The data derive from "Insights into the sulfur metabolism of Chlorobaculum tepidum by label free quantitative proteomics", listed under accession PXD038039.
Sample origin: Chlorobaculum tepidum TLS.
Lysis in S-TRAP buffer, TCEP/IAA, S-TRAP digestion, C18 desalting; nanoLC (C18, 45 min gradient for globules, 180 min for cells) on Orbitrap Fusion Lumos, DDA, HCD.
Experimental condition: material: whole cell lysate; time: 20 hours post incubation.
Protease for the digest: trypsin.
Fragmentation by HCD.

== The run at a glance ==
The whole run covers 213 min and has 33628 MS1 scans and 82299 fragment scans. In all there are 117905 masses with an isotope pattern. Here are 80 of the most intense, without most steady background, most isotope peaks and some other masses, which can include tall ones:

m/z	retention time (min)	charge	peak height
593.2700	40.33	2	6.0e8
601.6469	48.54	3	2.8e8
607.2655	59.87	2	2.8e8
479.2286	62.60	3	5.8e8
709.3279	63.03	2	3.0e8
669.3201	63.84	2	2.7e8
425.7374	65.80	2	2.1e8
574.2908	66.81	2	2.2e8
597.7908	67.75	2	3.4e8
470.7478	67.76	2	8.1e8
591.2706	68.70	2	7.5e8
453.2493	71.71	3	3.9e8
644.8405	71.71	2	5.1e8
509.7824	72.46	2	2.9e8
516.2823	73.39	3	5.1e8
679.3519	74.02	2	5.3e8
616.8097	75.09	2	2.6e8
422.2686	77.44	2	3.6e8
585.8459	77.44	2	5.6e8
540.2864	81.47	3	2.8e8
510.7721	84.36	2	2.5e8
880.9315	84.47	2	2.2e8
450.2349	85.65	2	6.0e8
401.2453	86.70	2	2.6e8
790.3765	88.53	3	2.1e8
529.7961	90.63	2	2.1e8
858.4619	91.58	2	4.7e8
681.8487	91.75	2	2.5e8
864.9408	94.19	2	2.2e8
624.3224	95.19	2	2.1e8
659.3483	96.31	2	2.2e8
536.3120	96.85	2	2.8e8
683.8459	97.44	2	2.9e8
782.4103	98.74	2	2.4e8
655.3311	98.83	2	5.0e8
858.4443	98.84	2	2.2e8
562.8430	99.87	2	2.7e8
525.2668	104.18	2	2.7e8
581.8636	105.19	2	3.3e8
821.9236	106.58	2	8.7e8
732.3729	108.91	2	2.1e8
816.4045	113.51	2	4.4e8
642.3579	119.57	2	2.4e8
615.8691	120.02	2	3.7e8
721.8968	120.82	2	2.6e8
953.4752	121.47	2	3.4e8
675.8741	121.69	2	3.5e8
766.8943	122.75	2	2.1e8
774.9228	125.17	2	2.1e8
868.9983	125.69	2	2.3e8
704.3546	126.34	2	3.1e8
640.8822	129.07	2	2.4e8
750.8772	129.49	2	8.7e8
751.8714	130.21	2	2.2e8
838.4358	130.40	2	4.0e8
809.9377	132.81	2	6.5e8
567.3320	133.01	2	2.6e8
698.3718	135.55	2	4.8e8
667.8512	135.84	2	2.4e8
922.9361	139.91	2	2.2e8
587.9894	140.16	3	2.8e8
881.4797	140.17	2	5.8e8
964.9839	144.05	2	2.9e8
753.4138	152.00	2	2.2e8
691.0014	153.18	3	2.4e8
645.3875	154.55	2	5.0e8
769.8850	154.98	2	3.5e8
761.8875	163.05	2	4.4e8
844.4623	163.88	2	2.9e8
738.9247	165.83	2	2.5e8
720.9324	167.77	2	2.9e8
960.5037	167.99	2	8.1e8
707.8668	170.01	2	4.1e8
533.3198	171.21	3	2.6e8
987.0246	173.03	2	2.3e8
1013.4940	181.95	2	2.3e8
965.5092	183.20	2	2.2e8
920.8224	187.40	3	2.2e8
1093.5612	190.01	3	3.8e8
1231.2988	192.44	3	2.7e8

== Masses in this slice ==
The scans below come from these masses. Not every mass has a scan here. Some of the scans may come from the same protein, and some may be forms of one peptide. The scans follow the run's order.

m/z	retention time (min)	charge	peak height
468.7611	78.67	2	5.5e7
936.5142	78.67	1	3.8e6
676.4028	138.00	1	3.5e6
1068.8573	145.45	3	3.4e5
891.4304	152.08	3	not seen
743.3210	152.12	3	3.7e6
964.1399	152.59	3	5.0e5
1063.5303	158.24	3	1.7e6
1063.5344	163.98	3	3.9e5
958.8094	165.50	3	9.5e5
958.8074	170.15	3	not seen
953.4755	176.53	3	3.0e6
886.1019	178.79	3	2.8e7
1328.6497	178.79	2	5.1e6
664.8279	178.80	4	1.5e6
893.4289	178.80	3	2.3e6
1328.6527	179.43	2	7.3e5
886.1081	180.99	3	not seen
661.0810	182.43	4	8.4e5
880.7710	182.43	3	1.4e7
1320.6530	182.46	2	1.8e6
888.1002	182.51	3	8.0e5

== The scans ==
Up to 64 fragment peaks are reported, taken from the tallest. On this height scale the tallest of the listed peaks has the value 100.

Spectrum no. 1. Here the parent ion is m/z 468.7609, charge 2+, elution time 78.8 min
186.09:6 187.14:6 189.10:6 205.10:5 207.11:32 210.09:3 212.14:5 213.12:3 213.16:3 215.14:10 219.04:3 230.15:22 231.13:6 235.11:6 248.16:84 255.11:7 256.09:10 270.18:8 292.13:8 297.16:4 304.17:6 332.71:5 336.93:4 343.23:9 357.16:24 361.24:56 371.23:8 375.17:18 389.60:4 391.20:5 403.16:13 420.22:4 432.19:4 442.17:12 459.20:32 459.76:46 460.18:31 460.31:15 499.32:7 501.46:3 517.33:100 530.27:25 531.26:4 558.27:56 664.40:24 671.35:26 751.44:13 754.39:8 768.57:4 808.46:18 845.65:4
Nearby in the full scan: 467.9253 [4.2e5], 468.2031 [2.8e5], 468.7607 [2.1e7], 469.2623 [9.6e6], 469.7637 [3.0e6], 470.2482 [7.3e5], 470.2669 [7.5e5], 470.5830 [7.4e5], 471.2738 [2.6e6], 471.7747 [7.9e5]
Ranking:
- QGSFGVLTK 99%
Ion assignments: [(186.09, "b2"), (187.14, "int. LT-CO"), (205.10, "int. FG"), (207.11, "int. SF-CO"), (213.16, "int. VL"), (215.14, "int. LT"), (230.15, "y2-H2O"), (231.13, "y2-NH3"), (235.11, "int. SF"), (248.16, "y2"), (255.11, "b3-H2O"), (256.09, "b3-NH3"), (270.18, "int. GVL"), (292.13, "int. GSF"), (304.17, "int. FGV"), (332.71, "y6++"), (343.23, "y3-H2O"), (361.24, "y3"), (371.23, "int. GVLT"), (391.20, "int. SFGV"), (403.16, "b4-NH3"), (459.20, "b5-H2O"), (459.76, "precursor-H2O++"), (460.18, "b5-NH3"), (460.31, "y4"), (499.32, "y5-H2O"), (517.33, "y5"), (558.27, "b6-H2O"), (664.40, "y6"), (671.35, "b7-H2O"), (751.44, "y7"), (808.46, "y8")]

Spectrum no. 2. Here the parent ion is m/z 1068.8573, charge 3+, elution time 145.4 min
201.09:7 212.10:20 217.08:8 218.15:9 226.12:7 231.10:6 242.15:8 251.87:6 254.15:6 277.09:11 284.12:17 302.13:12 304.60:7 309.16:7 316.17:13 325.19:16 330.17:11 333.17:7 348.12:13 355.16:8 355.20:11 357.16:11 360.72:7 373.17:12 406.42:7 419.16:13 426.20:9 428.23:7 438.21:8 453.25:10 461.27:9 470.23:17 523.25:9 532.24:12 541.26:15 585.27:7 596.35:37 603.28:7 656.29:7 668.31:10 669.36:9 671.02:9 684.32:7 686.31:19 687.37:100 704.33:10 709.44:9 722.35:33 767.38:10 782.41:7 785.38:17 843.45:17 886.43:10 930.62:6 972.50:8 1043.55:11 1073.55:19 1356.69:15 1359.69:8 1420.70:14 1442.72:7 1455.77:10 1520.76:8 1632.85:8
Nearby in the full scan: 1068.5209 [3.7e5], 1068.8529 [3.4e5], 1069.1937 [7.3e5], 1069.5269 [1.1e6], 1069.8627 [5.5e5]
Ranking:
- ATEAAM[Oxidation]EALESPNIQLVSM[Oxidation]ITEGVPEKDAK 90%
Ion assignments: [(218.15, "y2"), (254.15, "int. GVP"), (284.12, "b3-H2O"), (302.13, "b3"), (325.19, "int. PNI"), (330.17, "int. LES"), (333.17, "y3"), (348.12, "int. AM[Oxidation]E"), (355.16, "b4-H2O"), (355.20, "int. PEK"), (373.17, "b4"), (419.16, "int. EAAM[Oxidation]"), (426.20, "b5-H2O"), (453.25, "int. PNIQ"), (461.27, "y4"), (470.23, "int. PEKD"), (541.26, "int. PEKDA"), (656.29, "b7-CH4SO"), (669.36, "y6-H2O"), (687.37, "y6"), (843.45, "y8"), (972.50, "y9"), (1073.55, "y10"), (1356.69, "y13-CH4SO"), (1420.70, "y13"), (1455.77, "y14-CH4SO"), (1632.85, "y15")]

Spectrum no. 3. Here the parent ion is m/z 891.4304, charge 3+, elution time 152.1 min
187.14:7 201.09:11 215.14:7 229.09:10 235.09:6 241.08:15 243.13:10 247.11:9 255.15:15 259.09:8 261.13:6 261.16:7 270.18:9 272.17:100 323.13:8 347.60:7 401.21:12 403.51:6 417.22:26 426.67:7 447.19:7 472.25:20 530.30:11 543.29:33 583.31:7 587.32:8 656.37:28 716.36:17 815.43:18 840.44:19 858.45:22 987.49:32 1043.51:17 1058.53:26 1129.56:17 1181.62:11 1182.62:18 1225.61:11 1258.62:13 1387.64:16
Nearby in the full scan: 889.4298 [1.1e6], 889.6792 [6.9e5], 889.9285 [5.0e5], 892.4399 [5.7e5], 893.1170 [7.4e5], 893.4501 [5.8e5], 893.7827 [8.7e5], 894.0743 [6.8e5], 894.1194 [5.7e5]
Ranking:
- AVVM[Oxidation]IGEVGGNLEEEAAEW[Oxidation]LAAEPR 90%
Ion assignments: [(201.09, "int. EA"), (215.14, "int. LE-CO"), (229.09, "int. GGN"), (241.08, "int. EE-H2O"), (243.13, "int. LE"), (247.11, "int. VM[Oxidation]"), (255.15, "y2-NH3"), (259.09, "int. EE"), (261.13, "int. M[Oxidation]I"), (270.18, "b3"), (272.17, "y2"), (401.21, "y3"), (417.22, "b4"), (447.19, "int. M[Oxidation]IGE"), (472.25, "y4"), (530.30, "b5"), (543.29, "y5"), (587.32, "b6"), (656.37, "y6"), (716.36, "b7"), (815.43, "b8"), (840.44, "y7-H2O"), (858.45, "y7"), (987.49, "y8"), (1043.51, "b11"), (1058.53, "y9"), (1129.56, "y10"), (1258.62, "y11"), (1387.64, "y12")]

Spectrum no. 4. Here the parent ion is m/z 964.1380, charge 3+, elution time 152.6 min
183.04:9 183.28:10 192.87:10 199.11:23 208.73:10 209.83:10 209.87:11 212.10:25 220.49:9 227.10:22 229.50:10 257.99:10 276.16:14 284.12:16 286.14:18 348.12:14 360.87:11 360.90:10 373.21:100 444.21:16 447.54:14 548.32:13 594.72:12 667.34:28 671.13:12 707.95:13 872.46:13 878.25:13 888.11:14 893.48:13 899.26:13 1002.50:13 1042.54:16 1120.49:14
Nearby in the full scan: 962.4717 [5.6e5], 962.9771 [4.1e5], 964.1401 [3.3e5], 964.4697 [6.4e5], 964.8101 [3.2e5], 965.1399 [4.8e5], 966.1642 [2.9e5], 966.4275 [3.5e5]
Ranking:
- ATEAAM[Oxidation]EALESPNIQLVSM[Oxidation]ITEGVPEK 60%
- other 40%
Ion assignments: [(276.16, "y2"), (284.12, "b3-H2O"), (286.14, "int. EGV"), (348.12, "int. AM[Oxidation]E"), (373.21, "y3"), (444.21, "b5"), (872.46, "y8"), (1042.54, "y10-CH4SO"), (1120.49, "b11")]

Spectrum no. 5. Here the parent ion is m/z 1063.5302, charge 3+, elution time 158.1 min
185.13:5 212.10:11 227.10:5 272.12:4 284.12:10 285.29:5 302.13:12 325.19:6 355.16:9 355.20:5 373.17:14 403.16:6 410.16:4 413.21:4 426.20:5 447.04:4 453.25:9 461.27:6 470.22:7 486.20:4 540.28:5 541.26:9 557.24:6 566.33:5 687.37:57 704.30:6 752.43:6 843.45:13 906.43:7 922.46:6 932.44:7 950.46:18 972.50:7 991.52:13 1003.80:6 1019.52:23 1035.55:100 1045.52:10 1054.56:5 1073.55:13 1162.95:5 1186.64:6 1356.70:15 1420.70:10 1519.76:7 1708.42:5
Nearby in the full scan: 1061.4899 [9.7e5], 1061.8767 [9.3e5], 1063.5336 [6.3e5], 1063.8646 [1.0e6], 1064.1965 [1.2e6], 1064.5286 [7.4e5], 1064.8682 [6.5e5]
Compared with scan 2, this peptide measures about 15.98 Da lighter. The peaks in common include that scan's b3, b4, y4, y6, y8, y9, y10 and y13.
Ranking:
- ATEAAMEALESPNIQLVSM[Oxidation]ITEGVPEKDAK 90%
Ion assignments: [(272.12, "int. EAA"), (284.12, "b3-H2O"), (302.13, "b3"), (325.19, "int. PNI"), (355.16, "b4-H2O"), (355.20, "int. PEK"), (373.17, "b4"), (403.16, "int. EAAM"), (426.20, "b5-H2O"), (453.25, "int. PNIQ"), (461.27, "y4"), (470.22, "int. PEKD"), (541.26, "int. PEKDA"), (557.24, "b6-H2O"), (566.33, "int. PNIQL"), (687.37, "y6"), (704.30, "b7"), (843.45, "y8"), (972.50, "y9"), (1073.55, "y10"), (1186.64, "y11"), (1356.70, "y13-CH4SO"), (1420.70, "y13"), (1519.76, "y14")]

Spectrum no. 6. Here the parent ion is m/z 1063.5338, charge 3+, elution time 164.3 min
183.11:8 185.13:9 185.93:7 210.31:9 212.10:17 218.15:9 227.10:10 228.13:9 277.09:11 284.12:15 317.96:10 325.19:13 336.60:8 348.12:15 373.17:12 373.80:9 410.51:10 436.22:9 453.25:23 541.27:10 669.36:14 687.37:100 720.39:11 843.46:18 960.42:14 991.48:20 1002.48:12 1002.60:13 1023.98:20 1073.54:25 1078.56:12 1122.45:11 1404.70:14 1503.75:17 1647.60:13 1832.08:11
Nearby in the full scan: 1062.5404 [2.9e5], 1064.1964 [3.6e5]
Same precursor as scan 5, but 6 min later. A modification may sit on another residue here, which would move the fragments between the two sites. Recurring here: scan 5's b4, y6, y8 and y10.
Ranking:
- ATEAAM[Oxidation]EALESPNIQLVSMITEGVPEKDAK 90%
Ion assignments: [(185.13, "int. AL"), (212.10, "int. PN"), (218.15, "y2"), (227.10, "int. PE"), (228.13, "int. NI"), (277.09, "int. M[Oxidation]E"), (284.12, "b3-H2O"), (325.19, "int. PNI"), (348.12, "int. AM[Oxidation]E"), (373.17, "b4"), (453.25, "int. PNIQ"), (669.36, "y6-H2O"), (687.37, "y6"), (843.46, "y8"), (1073.54, "y10"), (1078.56, "y20++"), (1404.70, "y13")]

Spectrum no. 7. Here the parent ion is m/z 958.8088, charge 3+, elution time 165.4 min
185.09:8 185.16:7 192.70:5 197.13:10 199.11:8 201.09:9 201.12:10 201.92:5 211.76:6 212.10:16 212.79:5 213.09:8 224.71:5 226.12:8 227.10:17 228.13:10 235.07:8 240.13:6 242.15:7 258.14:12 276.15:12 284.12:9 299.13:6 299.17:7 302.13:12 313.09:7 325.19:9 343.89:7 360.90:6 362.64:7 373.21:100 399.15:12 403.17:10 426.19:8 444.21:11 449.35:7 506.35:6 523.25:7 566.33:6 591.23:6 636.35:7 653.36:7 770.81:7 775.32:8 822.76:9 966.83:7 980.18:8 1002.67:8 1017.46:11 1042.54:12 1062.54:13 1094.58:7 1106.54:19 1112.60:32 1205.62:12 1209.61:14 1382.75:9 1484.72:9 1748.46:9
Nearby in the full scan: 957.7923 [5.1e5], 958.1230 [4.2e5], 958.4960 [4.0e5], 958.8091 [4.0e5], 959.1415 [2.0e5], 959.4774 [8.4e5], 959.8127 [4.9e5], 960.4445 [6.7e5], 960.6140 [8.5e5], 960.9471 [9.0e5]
Compared with scan 5, the neutral mass is about 314.16 Da lighter. The peaks in common include scan 5's b3. Moved by the same mass: scan 5's y6 to 373.21 (y3 here), y13 to 1106.54 (y10 here), y14 to 1205.62 (y11 here).
Ranking:
- ATEAAMEALESPNIQLVSM[Oxidation]ITEGVPEK 90%
Ion assignments: [(258.14, "y2-H2O"), (276.15, "y2"), (284.12, "b3-H2O"), (299.13, "int. SPN"), (302.13, "b3"), (325.19, "int. PNI"), (373.21, "y3"), (403.17, "int. EAAM"), (426.19, "b5-H2O"), (444.21, "b5"), (566.33, "int. PNIQL"), (775.32, "b8"), (1017.46, "b10"), (1042.54, "y10-CH4SO"), (1106.54, "y10"), (1205.62, "y11"), (1382.75, "y13-CH4SO")]

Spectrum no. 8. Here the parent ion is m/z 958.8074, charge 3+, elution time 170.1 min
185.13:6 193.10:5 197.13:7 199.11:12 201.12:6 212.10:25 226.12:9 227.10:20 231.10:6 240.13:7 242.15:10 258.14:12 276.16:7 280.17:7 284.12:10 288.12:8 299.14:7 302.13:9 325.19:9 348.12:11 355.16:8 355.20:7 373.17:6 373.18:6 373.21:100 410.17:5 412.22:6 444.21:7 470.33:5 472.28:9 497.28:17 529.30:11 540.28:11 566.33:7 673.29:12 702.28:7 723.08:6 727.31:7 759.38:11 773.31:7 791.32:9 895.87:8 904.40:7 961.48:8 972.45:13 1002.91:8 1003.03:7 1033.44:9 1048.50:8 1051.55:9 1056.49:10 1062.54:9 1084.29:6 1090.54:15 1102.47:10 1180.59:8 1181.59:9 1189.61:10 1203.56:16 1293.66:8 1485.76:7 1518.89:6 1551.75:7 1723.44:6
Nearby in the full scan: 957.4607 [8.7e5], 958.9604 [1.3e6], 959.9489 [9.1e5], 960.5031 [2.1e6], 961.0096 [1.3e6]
The same precursor as scan 7, but 5 min later. A modification may sit on another residue here, which would move the fragments between the two sites. Recurring here: that scan's b3, b5, y2 and y3.
Ranking:
- ATEAAM[Oxidation]EALESPNIQLVSMITEGVPEK 99%
Ion assignments: [(185.13, "int. AL"), (197.13, "int. VP"), (199.11, "int. PE-CO"), (212.10, "int. PN"), (227.10, "int. PE"), (231.10, "int. TE"), (242.15, "int. IQ"), (258.14, "y2-H2O"), (276.16, "y2"), (284.12, "b3-H2O"), (288.12, "int. TEG"), (299.14, "int. SPN"), (302.13, "b3"), (325.19, "int. PNI"), (348.12, "int. AM[Oxidation]E"), (355.16, "b4-H2O"), (355.20, "y3-H2O"), (373.17, "b4"), (373.21, "y3"), (412.22, "int. SPNI"), (444.21, "b5"), (472.28, "y4"), (529.30, "y5"), (566.33, "int. PNIQL"), (702.28, "b7-H2O"), (759.38, "y7"), (773.31, "b8-H2O"), (791.32, "b8"), (904.40, "b9"), (1033.44, "b10"), (1056.49, "b11-CH4SO"), (1090.54, "y10"), (1102.47, "b11-H2O"), (1189.61, "y11")]

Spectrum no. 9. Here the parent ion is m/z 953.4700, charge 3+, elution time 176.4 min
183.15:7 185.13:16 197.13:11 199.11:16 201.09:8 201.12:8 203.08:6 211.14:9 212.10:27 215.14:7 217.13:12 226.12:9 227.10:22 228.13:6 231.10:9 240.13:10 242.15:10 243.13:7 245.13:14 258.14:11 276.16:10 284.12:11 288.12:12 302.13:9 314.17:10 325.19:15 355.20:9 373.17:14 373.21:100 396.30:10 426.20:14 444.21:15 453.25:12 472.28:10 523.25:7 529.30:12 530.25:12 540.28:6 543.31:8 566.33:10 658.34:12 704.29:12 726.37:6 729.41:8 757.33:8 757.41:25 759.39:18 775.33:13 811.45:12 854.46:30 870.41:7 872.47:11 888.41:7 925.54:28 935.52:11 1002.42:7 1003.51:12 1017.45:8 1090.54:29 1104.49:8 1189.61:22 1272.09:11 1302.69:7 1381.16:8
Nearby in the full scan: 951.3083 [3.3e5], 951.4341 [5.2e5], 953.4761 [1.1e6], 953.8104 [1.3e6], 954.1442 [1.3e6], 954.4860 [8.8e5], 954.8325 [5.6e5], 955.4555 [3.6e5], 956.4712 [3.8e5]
Against scan 8, this peptide measures about 16.01 Da lighter. Recurring here: that scan's b5, y2, y3, y4, y5, y7, y10 and y11. Moved by the same mass: that scan's b8 to 775.33, b9 to 888.41, b10 to 1017.45.
Ranking:
- ATEAAMEALESPNIQLVSMITEGVPEK 90%
Ion assignments: [(185.13, "int. AL"), (197.13, "int. VP"), (199.11, "int. PE-CO"), (201.09, "int. EA"), (203.08, "int. AM"), (212.10, "int. PN"), (215.14, "int. IT"), (227.10, "int. PE"), (228.13, "int. NI"), (231.10, "int. TE"), (242.15, "int. IQ"), (243.13, "int. LE"), (258.14, "y2-H2O"), (276.16, "y2"), (284.12, "b3-H2O"), (288.12, "int. TEG"), (302.13, "b3"), (314.17, "int. EAL"), (325.19, "int. PNI"), (355.20, "y3-H2O"), (373.17, "b4"), (373.21, "y3"), (426.20, "b5-H2O"), (444.21, "b5"), (453.25, "int. PNIQ"), (472.28, "y4"), (529.30, "y5"), (566.33, "int. PNIQL"), (658.34, "y6"), (704.29, "b7"), (757.33, "b8-H2O"), (759.39, "y7"), (775.33, "b8"), (854.46, "y8-H2O"), (870.41, "b9-H2O"), (872.47, "y8"), (888.41, "b9"), (1003.51, "y9"), (1017.45, "b10"), (1090.54, "y10"), (1104.49, "b11"), (1189.61, "y11"), (1302.69, "y12")]

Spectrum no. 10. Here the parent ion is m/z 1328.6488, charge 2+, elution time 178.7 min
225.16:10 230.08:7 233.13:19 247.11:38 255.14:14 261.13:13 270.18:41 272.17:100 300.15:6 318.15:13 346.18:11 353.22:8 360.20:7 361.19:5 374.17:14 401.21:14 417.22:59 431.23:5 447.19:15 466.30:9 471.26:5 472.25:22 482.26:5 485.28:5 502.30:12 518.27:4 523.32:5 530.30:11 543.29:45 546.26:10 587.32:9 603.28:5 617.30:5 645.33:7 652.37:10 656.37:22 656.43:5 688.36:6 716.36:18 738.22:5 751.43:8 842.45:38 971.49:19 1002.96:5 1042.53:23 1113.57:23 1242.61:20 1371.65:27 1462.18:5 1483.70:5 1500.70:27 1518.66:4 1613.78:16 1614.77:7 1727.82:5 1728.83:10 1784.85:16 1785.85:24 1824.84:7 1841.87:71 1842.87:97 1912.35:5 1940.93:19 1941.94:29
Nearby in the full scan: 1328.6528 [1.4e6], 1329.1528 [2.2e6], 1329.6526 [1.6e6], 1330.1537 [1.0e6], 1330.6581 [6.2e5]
Compared with scan 3, this peptide measures about 15.99 Da lighter. Recurring here: that scan's b5, b6, b7, y2, y3, y4, y5 and y6. Shifted by that mass: that scan's y7 to 842.45, y8 to 971.49, y9 to 1042.53, y10 to 1113.57, y11 to 1242.61.
Ranking:
- AVVM[Oxidation]IGEVGGNLEEEAAEWLAAEPR 99%
Ion assignments: [(233.13, "int. M[Oxidation]I-CO"), (247.11, "int. VM[Oxidation]"), (255.14, "y2-NH3"), (261.13, "int. M[Oxidation]I"), (270.18, "b3"), (272.17, "y2"), (300.15, "int. IGE"), (318.15, "int. M[Oxidation]IG"), (346.18, "int. VVM[Oxidation]"), (353.22, "b4-CH4SO"), (360.20, "int. VM[Oxidation]I"), (401.21, "y3"), (417.22, "b4"), (447.19, "int. M[Oxidation]IGE"), (466.30, "b5-CH4SO"), (472.25, "y4"), (502.30, "a5"), (523.32, "b6-CH4SO"), (530.30, "b5"), (543.29, "y5"), (587.32, "b6"), (652.37, "b7-CH4SO"), (656.37, "y6"), (688.36, "a7"), (716.36, "b7"), (751.43, "b8-CH4SO"), (842.45, "y7"), (971.49, "y8"), (1042.53, "y9"), (1113.57, "y10"), (1242.61, "y11"), (1371.65, "y12"), (1500.70, "y13"), (1613.78, "y14"), (1614.77, "b16"), (1727.82, "y15"), (1728.83, "y15 13C"), (1784.85, "y16"), (1785.85, "y16 13C"), (1824.84, "y17-NH3"), (1841.87, "y17"), (1842.87, "y17 13C"), (1940.93, "y18"), (1941.94, "y18 13C")]

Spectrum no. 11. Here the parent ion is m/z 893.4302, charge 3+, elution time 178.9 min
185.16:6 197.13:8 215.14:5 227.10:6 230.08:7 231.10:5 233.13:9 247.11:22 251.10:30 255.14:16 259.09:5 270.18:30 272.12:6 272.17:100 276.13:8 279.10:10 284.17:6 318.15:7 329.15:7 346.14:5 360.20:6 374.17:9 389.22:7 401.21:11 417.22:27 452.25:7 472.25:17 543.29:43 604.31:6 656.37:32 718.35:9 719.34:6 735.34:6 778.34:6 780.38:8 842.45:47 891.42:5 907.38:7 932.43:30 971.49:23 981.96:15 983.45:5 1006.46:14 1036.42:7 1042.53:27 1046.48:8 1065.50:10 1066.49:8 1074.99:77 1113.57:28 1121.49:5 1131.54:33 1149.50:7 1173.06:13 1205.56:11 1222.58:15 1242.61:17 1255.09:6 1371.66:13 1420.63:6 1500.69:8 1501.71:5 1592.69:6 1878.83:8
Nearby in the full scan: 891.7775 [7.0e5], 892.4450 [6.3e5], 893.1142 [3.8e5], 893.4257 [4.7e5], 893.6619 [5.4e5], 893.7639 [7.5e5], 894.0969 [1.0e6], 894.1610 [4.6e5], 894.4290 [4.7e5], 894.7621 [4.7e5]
Ranking: unidentified

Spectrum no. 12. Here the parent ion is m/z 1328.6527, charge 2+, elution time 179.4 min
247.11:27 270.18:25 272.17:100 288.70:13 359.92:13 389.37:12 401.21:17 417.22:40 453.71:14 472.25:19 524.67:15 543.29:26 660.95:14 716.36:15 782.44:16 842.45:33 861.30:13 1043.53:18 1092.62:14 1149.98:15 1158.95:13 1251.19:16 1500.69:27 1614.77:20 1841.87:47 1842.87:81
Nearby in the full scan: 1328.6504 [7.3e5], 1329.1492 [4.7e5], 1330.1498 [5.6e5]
The same precursor as scan 10. Recurring here: that scan's b16, y2, y3, y4, y5, y7, y13 and y17.
Ranking:
- AVVM[Oxidation]IGEVGGNLEEEAAEWLAAEPR 99%
Ion assignments: [(247.11, "int. VM[Oxidation]"), (270.18, "b3"), (272.17, "y2"), (401.21, "y3"), (417.22, "b4"), (472.25, "y4"), (543.29, "y5"), (716.36, "b7"), (842.45, "y7"), (1043.53, "b11"), (1500.69, "y13"), (1614.77, "b16"), (1841.87, "y17"), (1842.87, "y17 13C")]

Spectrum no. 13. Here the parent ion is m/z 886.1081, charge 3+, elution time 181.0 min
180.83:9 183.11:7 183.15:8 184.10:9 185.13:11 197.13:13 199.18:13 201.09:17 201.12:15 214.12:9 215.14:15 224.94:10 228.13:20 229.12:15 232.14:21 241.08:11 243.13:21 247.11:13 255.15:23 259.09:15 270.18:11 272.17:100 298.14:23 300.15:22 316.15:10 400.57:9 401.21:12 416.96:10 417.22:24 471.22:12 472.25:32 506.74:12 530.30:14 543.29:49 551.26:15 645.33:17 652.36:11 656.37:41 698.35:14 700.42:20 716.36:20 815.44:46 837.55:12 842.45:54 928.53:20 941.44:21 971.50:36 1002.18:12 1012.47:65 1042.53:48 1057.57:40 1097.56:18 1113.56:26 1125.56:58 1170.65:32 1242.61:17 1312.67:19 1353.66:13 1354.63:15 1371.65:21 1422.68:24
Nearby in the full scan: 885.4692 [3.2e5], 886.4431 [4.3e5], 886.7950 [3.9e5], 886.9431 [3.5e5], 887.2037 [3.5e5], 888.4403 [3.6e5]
Same neutral mass as scan 12, in a different charge state, but 2 min later. Recurring here: that scan's b3, b4, b7, y2, y3, y4, y5 and y7.
Ranking:
- AVVM[Oxidation]IGEVGGNLEEEAAEWLAAEPR 90%
Ion assignments: [(185.13, "int. LA"), (201.09, "int. EA"), (201.12, "int. EV-CO"), (214.12, "int. VGG"), (215.14, "int. LE-CO"), (228.13, "int. NL"), (229.12, "int. EV"), (241.08, "int. EE-H2O"), (243.13, "int. LE"), (247.11, "int. VM[Oxidation]"), (255.15, "y2-NH3"), (259.09, "int. EE"), (270.18, "b3"), (272.17, "y2"), (298.14, "int. AEP"), (300.15, "int. IGE"), (401.21, "y3"), (417.22, "b4"), (472.25, "y4"), (530.30, "b5"), (543.29, "y5"), (656.37, "y6"), (698.35, "b7-H2O"), (716.36, "b7"), (815.44, "b8"), (842.45, "y7"), (971.50, "y8"), (1042.53, "y9"), (1113.56, "y10"), (1242.61, "y11"), (1354.63, "y12-NH3"), (1371.65, "y12")]
Probably mixed in: ERYESYLALLDSLAE (2+, m/z 886.44): b7 941.44, b8 1012.47, b9 1125.56, b11 1353.66

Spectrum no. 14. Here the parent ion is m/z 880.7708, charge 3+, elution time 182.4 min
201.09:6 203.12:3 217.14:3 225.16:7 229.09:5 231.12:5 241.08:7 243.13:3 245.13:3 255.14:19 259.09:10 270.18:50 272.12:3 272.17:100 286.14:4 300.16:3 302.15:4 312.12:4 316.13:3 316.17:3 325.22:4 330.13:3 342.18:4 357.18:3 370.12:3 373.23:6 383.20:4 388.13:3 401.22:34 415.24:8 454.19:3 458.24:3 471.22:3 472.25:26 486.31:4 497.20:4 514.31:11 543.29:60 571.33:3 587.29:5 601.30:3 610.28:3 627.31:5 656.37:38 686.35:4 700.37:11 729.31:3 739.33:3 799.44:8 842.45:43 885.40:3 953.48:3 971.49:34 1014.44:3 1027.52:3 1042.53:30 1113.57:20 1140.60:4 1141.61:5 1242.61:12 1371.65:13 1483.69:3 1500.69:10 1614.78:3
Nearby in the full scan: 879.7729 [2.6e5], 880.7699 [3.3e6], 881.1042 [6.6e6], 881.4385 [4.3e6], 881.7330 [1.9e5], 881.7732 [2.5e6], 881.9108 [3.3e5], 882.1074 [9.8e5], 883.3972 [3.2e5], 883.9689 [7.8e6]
Against scan 10, this peptide measures about 15.99 Da lighter. The peaks in common include that scan's y6, y7, y8, y9, y10, y11, y12 and y13. Moved by the same mass: scan 10's b4 to 401.22, b5 to 514.31, b6 to 571.33, b7 to 700.37.
Ranking:
- AVVMIGEVGGNLEEEAAEWLAAEPR 99%
Ion assignments: [(201.09, "int. EA"), (203.12, "int. VM-CO"), (217.14, "int. MI-CO"), (229.09, "int. GGN"), (231.12, "int. VM"), (241.08, "int. EE-H2O"), (243.13, "int. LE"), (245.13, "int. MI"), (255.14, "y2-NH3"), (259.09, "int. EE"), (270.18, "b3"), (272.12, "int. EAA"), (272.17, "y2"), (286.14, "int. GEV"), (300.16, "int. IGE"), (302.15, "int. MIG"), (312.12, "int. EEA-H2O"), (316.13, "int. EW"), (330.13, "int. EEA"), (342.18, "int. GGNL"), (357.18, "int. NLE"), (370.12, "int. EEE-H2O"), (373.23, "a4"), (383.20, "y3-H2O"), (388.13, "int. EEE"), (401.22, "b4"), (472.25, "y4"), (486.31, "a5"), (514.31, "b5"), (543.29, "y5"), (571.33, "b6"), (656.37, "y6"), (700.37, "b7"), (799.44, "b8"), (842.45, "y7"), (953.48, "y8-H2O"), (971.49, "y8"), (1027.52, "b11"), (1042.53, "y9"), (1113.57, "y10"), (1140.60, "b12"), (1141.61, "b12 13C"), (1242.61, "y11"), (1371.65, "y12"), (1500.69, "y13")]

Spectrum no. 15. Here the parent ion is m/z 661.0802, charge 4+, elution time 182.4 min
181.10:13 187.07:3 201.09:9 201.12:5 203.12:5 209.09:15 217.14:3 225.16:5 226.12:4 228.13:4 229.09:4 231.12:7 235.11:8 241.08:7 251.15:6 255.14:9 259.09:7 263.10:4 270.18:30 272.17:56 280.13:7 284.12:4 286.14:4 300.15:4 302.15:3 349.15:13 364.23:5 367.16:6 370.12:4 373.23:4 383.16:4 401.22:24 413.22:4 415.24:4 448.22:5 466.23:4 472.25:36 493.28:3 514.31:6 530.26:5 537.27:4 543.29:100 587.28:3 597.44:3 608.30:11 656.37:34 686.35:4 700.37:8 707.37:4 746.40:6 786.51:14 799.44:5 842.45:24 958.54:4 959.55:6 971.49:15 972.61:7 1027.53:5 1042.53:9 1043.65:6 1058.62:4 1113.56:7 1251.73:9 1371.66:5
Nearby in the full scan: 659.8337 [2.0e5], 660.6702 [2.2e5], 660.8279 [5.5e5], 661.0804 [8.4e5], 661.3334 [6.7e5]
Ranking:
- AVVMIGEVGGNLEEEAAEWLAAEPR isolated at M+1 99%
Ion assignments: [(187.07, "int. GE"), (201.09, "int. EA"), (203.12, "int. VM-CO"), (228.13, "int. NL"), (229.09, "int. GGN"), (231.12, "int. VM"), (241.08, "int. EE-H2O"), (255.14, "y2-NH3"), (259.09, "int. EE"), (270.18, "b3"), (272.17, "y2"), (286.14, "int. GEV"), (300.15, "int. IGE"), (302.15, "int. MIG"), (373.23, "a4"), (401.22, "b4"), (413.22, "y7-NH3++"), (472.25, "y4"), (514.31, "b5"), (543.29, "y5"), (656.37, "y6"), (700.37, "b7"), (799.44, "b8"), (842.45, "y7"), (971.49, "y8"), (1027.53, "b11"), (1042.53, "y9"), (1113.56, "y10"), (1371.66, "y12")]

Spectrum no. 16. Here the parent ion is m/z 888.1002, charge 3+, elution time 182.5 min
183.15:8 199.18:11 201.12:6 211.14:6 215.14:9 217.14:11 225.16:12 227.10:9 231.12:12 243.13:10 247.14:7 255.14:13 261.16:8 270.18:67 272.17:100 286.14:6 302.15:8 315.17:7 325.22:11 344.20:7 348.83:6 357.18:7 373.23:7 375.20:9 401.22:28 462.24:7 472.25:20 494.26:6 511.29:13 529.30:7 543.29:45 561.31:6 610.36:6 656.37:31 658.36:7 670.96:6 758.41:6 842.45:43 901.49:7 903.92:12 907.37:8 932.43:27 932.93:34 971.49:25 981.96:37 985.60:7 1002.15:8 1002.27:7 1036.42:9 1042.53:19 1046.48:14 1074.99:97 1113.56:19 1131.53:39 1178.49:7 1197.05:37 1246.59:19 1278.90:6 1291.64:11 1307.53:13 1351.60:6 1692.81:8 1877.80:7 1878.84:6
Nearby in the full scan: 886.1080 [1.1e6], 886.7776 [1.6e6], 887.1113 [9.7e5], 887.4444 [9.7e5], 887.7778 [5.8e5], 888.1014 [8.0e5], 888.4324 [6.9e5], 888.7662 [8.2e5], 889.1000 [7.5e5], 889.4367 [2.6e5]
Compared with scan 14, this peptide measures about 21.99 Da heavier. The peaks in common include scan 14's y2, y4, y5, y6, y7, y8, y9 and y10.
Ranking:
- AVVMIGEVGGNLEEEAAEWLAAEPR + a sodium ion in place of a proton (+21.982 Da) (site open) 90%
Ion assignments: [(227.10, "int. EP"), (231.12, "int. VM"), (255.14, "y2-NH3"), (270.18, "b3"), (272.17, "y2"), (286.14, "int. GEV"), (302.15, "int. MIG"), (344.20, "int. VMI"), (373.23, "a4"), (401.22, "b4"), (472.25, "y4"), (543.29, "y5"), (656.37, "y6"), (842.45, "y7"), (903.92, "y16++"), (932.43, "y17++"), (932.93, "y17++ 13C"), (971.49, "y8"), (981.96, "y18++"), (1042.53, "y9"), (1046.48, "y19++"), (1074.99, "y20++"), (1113.56, "y10"), (1131.53, "y21++"), (1197.05, "y22++"), (1246.59, "y23++"), (1291.64, "b13")]

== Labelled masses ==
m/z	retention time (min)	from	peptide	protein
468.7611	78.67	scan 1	QGSFGVLTK	Citrate lyase, subunit2 (Q8KDG2)
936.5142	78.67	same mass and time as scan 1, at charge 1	QGSFGVLTK	Citrate lyase, subunit2 (Q8KDG2)
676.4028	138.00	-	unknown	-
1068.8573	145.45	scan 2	ATEAAM[Oxidation]EALESPNIQLVSM[Oxidation]ITEGVPEKDAK	Citrate lyase, subunit2 (Q8KDG2)
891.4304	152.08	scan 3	AVVM[Oxidation]IGEVGGNLEEEAAEW[Oxidation]LAAEPR	Citrate lyase, subunit2 (Q8KDG2)
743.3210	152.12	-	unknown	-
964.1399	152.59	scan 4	ATEAAM[Oxidation]EALESPNIQLVSM[Oxidation]ITEGVPEK (uncertain)	Citrate lyase, subunit2 (Q8KDG2), if the peptide is right
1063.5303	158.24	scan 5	ATEAAMEALESPNIQLVSM[Oxidation]ITEGVPEKDAK	Citrate lyase, subunit2 (Q8KDG2)
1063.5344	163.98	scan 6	ATEAAM[Oxidation]EALESPNIQLVSMITEGVPEKDAK	Citrate lyase, subunit2 (Q8KDG2)
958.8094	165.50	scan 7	ATEAAMEALESPNIQLVSM[Oxidation]ITEGVPEK	Citrate lyase, subunit2 (Q8KDG2)
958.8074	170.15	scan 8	ATEAAM[Oxidation]EALESPNIQLVSMITEGVPEK	Citrate lyase, subunit2 (Q8KDG2)
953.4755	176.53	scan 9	ATEAAMEALESPNIQLVSMITEGVPEK	Citrate lyase, subunit2 (Q8KDG2)
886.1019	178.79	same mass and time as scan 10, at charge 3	AVVM[Oxidation]IGEVGGNLEEEAAEWLAAEPR	Citrate lyase, subunit2 (Q8KDG2)
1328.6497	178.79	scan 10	AVVM[Oxidation]IGEVGGNLEEEAAEWLAAEPR	Citrate lyase, subunit2 (Q8KDG2)
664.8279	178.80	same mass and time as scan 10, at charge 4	AVVM[Oxidation]IGEVGGNLEEEAAEWLAAEPR	Citrate lyase, subunit2 (Q8KDG2)
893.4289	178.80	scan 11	unknown	-
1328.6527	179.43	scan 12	AVVM[Oxidation]IGEVGGNLEEEAAEWLAAEPR	Citrate lyase, subunit2 (Q8KDG2)
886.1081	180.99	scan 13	AVVM[Oxidation]IGEVGGNLEEEAAEWLAAEPR	Citrate lyase, subunit2 (Q8KDG2)
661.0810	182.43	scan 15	AVVMIGEVGGNLEEEAAEWLAAEPR isolated at M+1	Citrate lyase, subunit2 (Q8KDG2)
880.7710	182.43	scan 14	AVVMIGEVGGNLEEEAAEWLAAEPR	Citrate lyase, subunit2 (Q8KDG2)
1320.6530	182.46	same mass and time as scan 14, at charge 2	AVVMIGEVGGNLEEEAAEWLAAEPR	Citrate lyase, subunit2 (Q8KDG2)
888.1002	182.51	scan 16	AVVMIGEVGGNLEEEAAEWLAAEPR plus a sodium ion in place of a proton (+21.982 Da), site not determined	Citrate lyase, subunit2 (Q8KDG2)

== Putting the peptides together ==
- Scans 1, 2, 3, 5, 6, 7, 8, 9, 10, 12, 13, 14, 15 and 16: 4 peptides of Citrate lyase, subunit2 (CT1088, Q8KDG2). These scans cover residues 91-120, 167-175 and 225-249 of its 610 residues. Scan 4 may belong here too.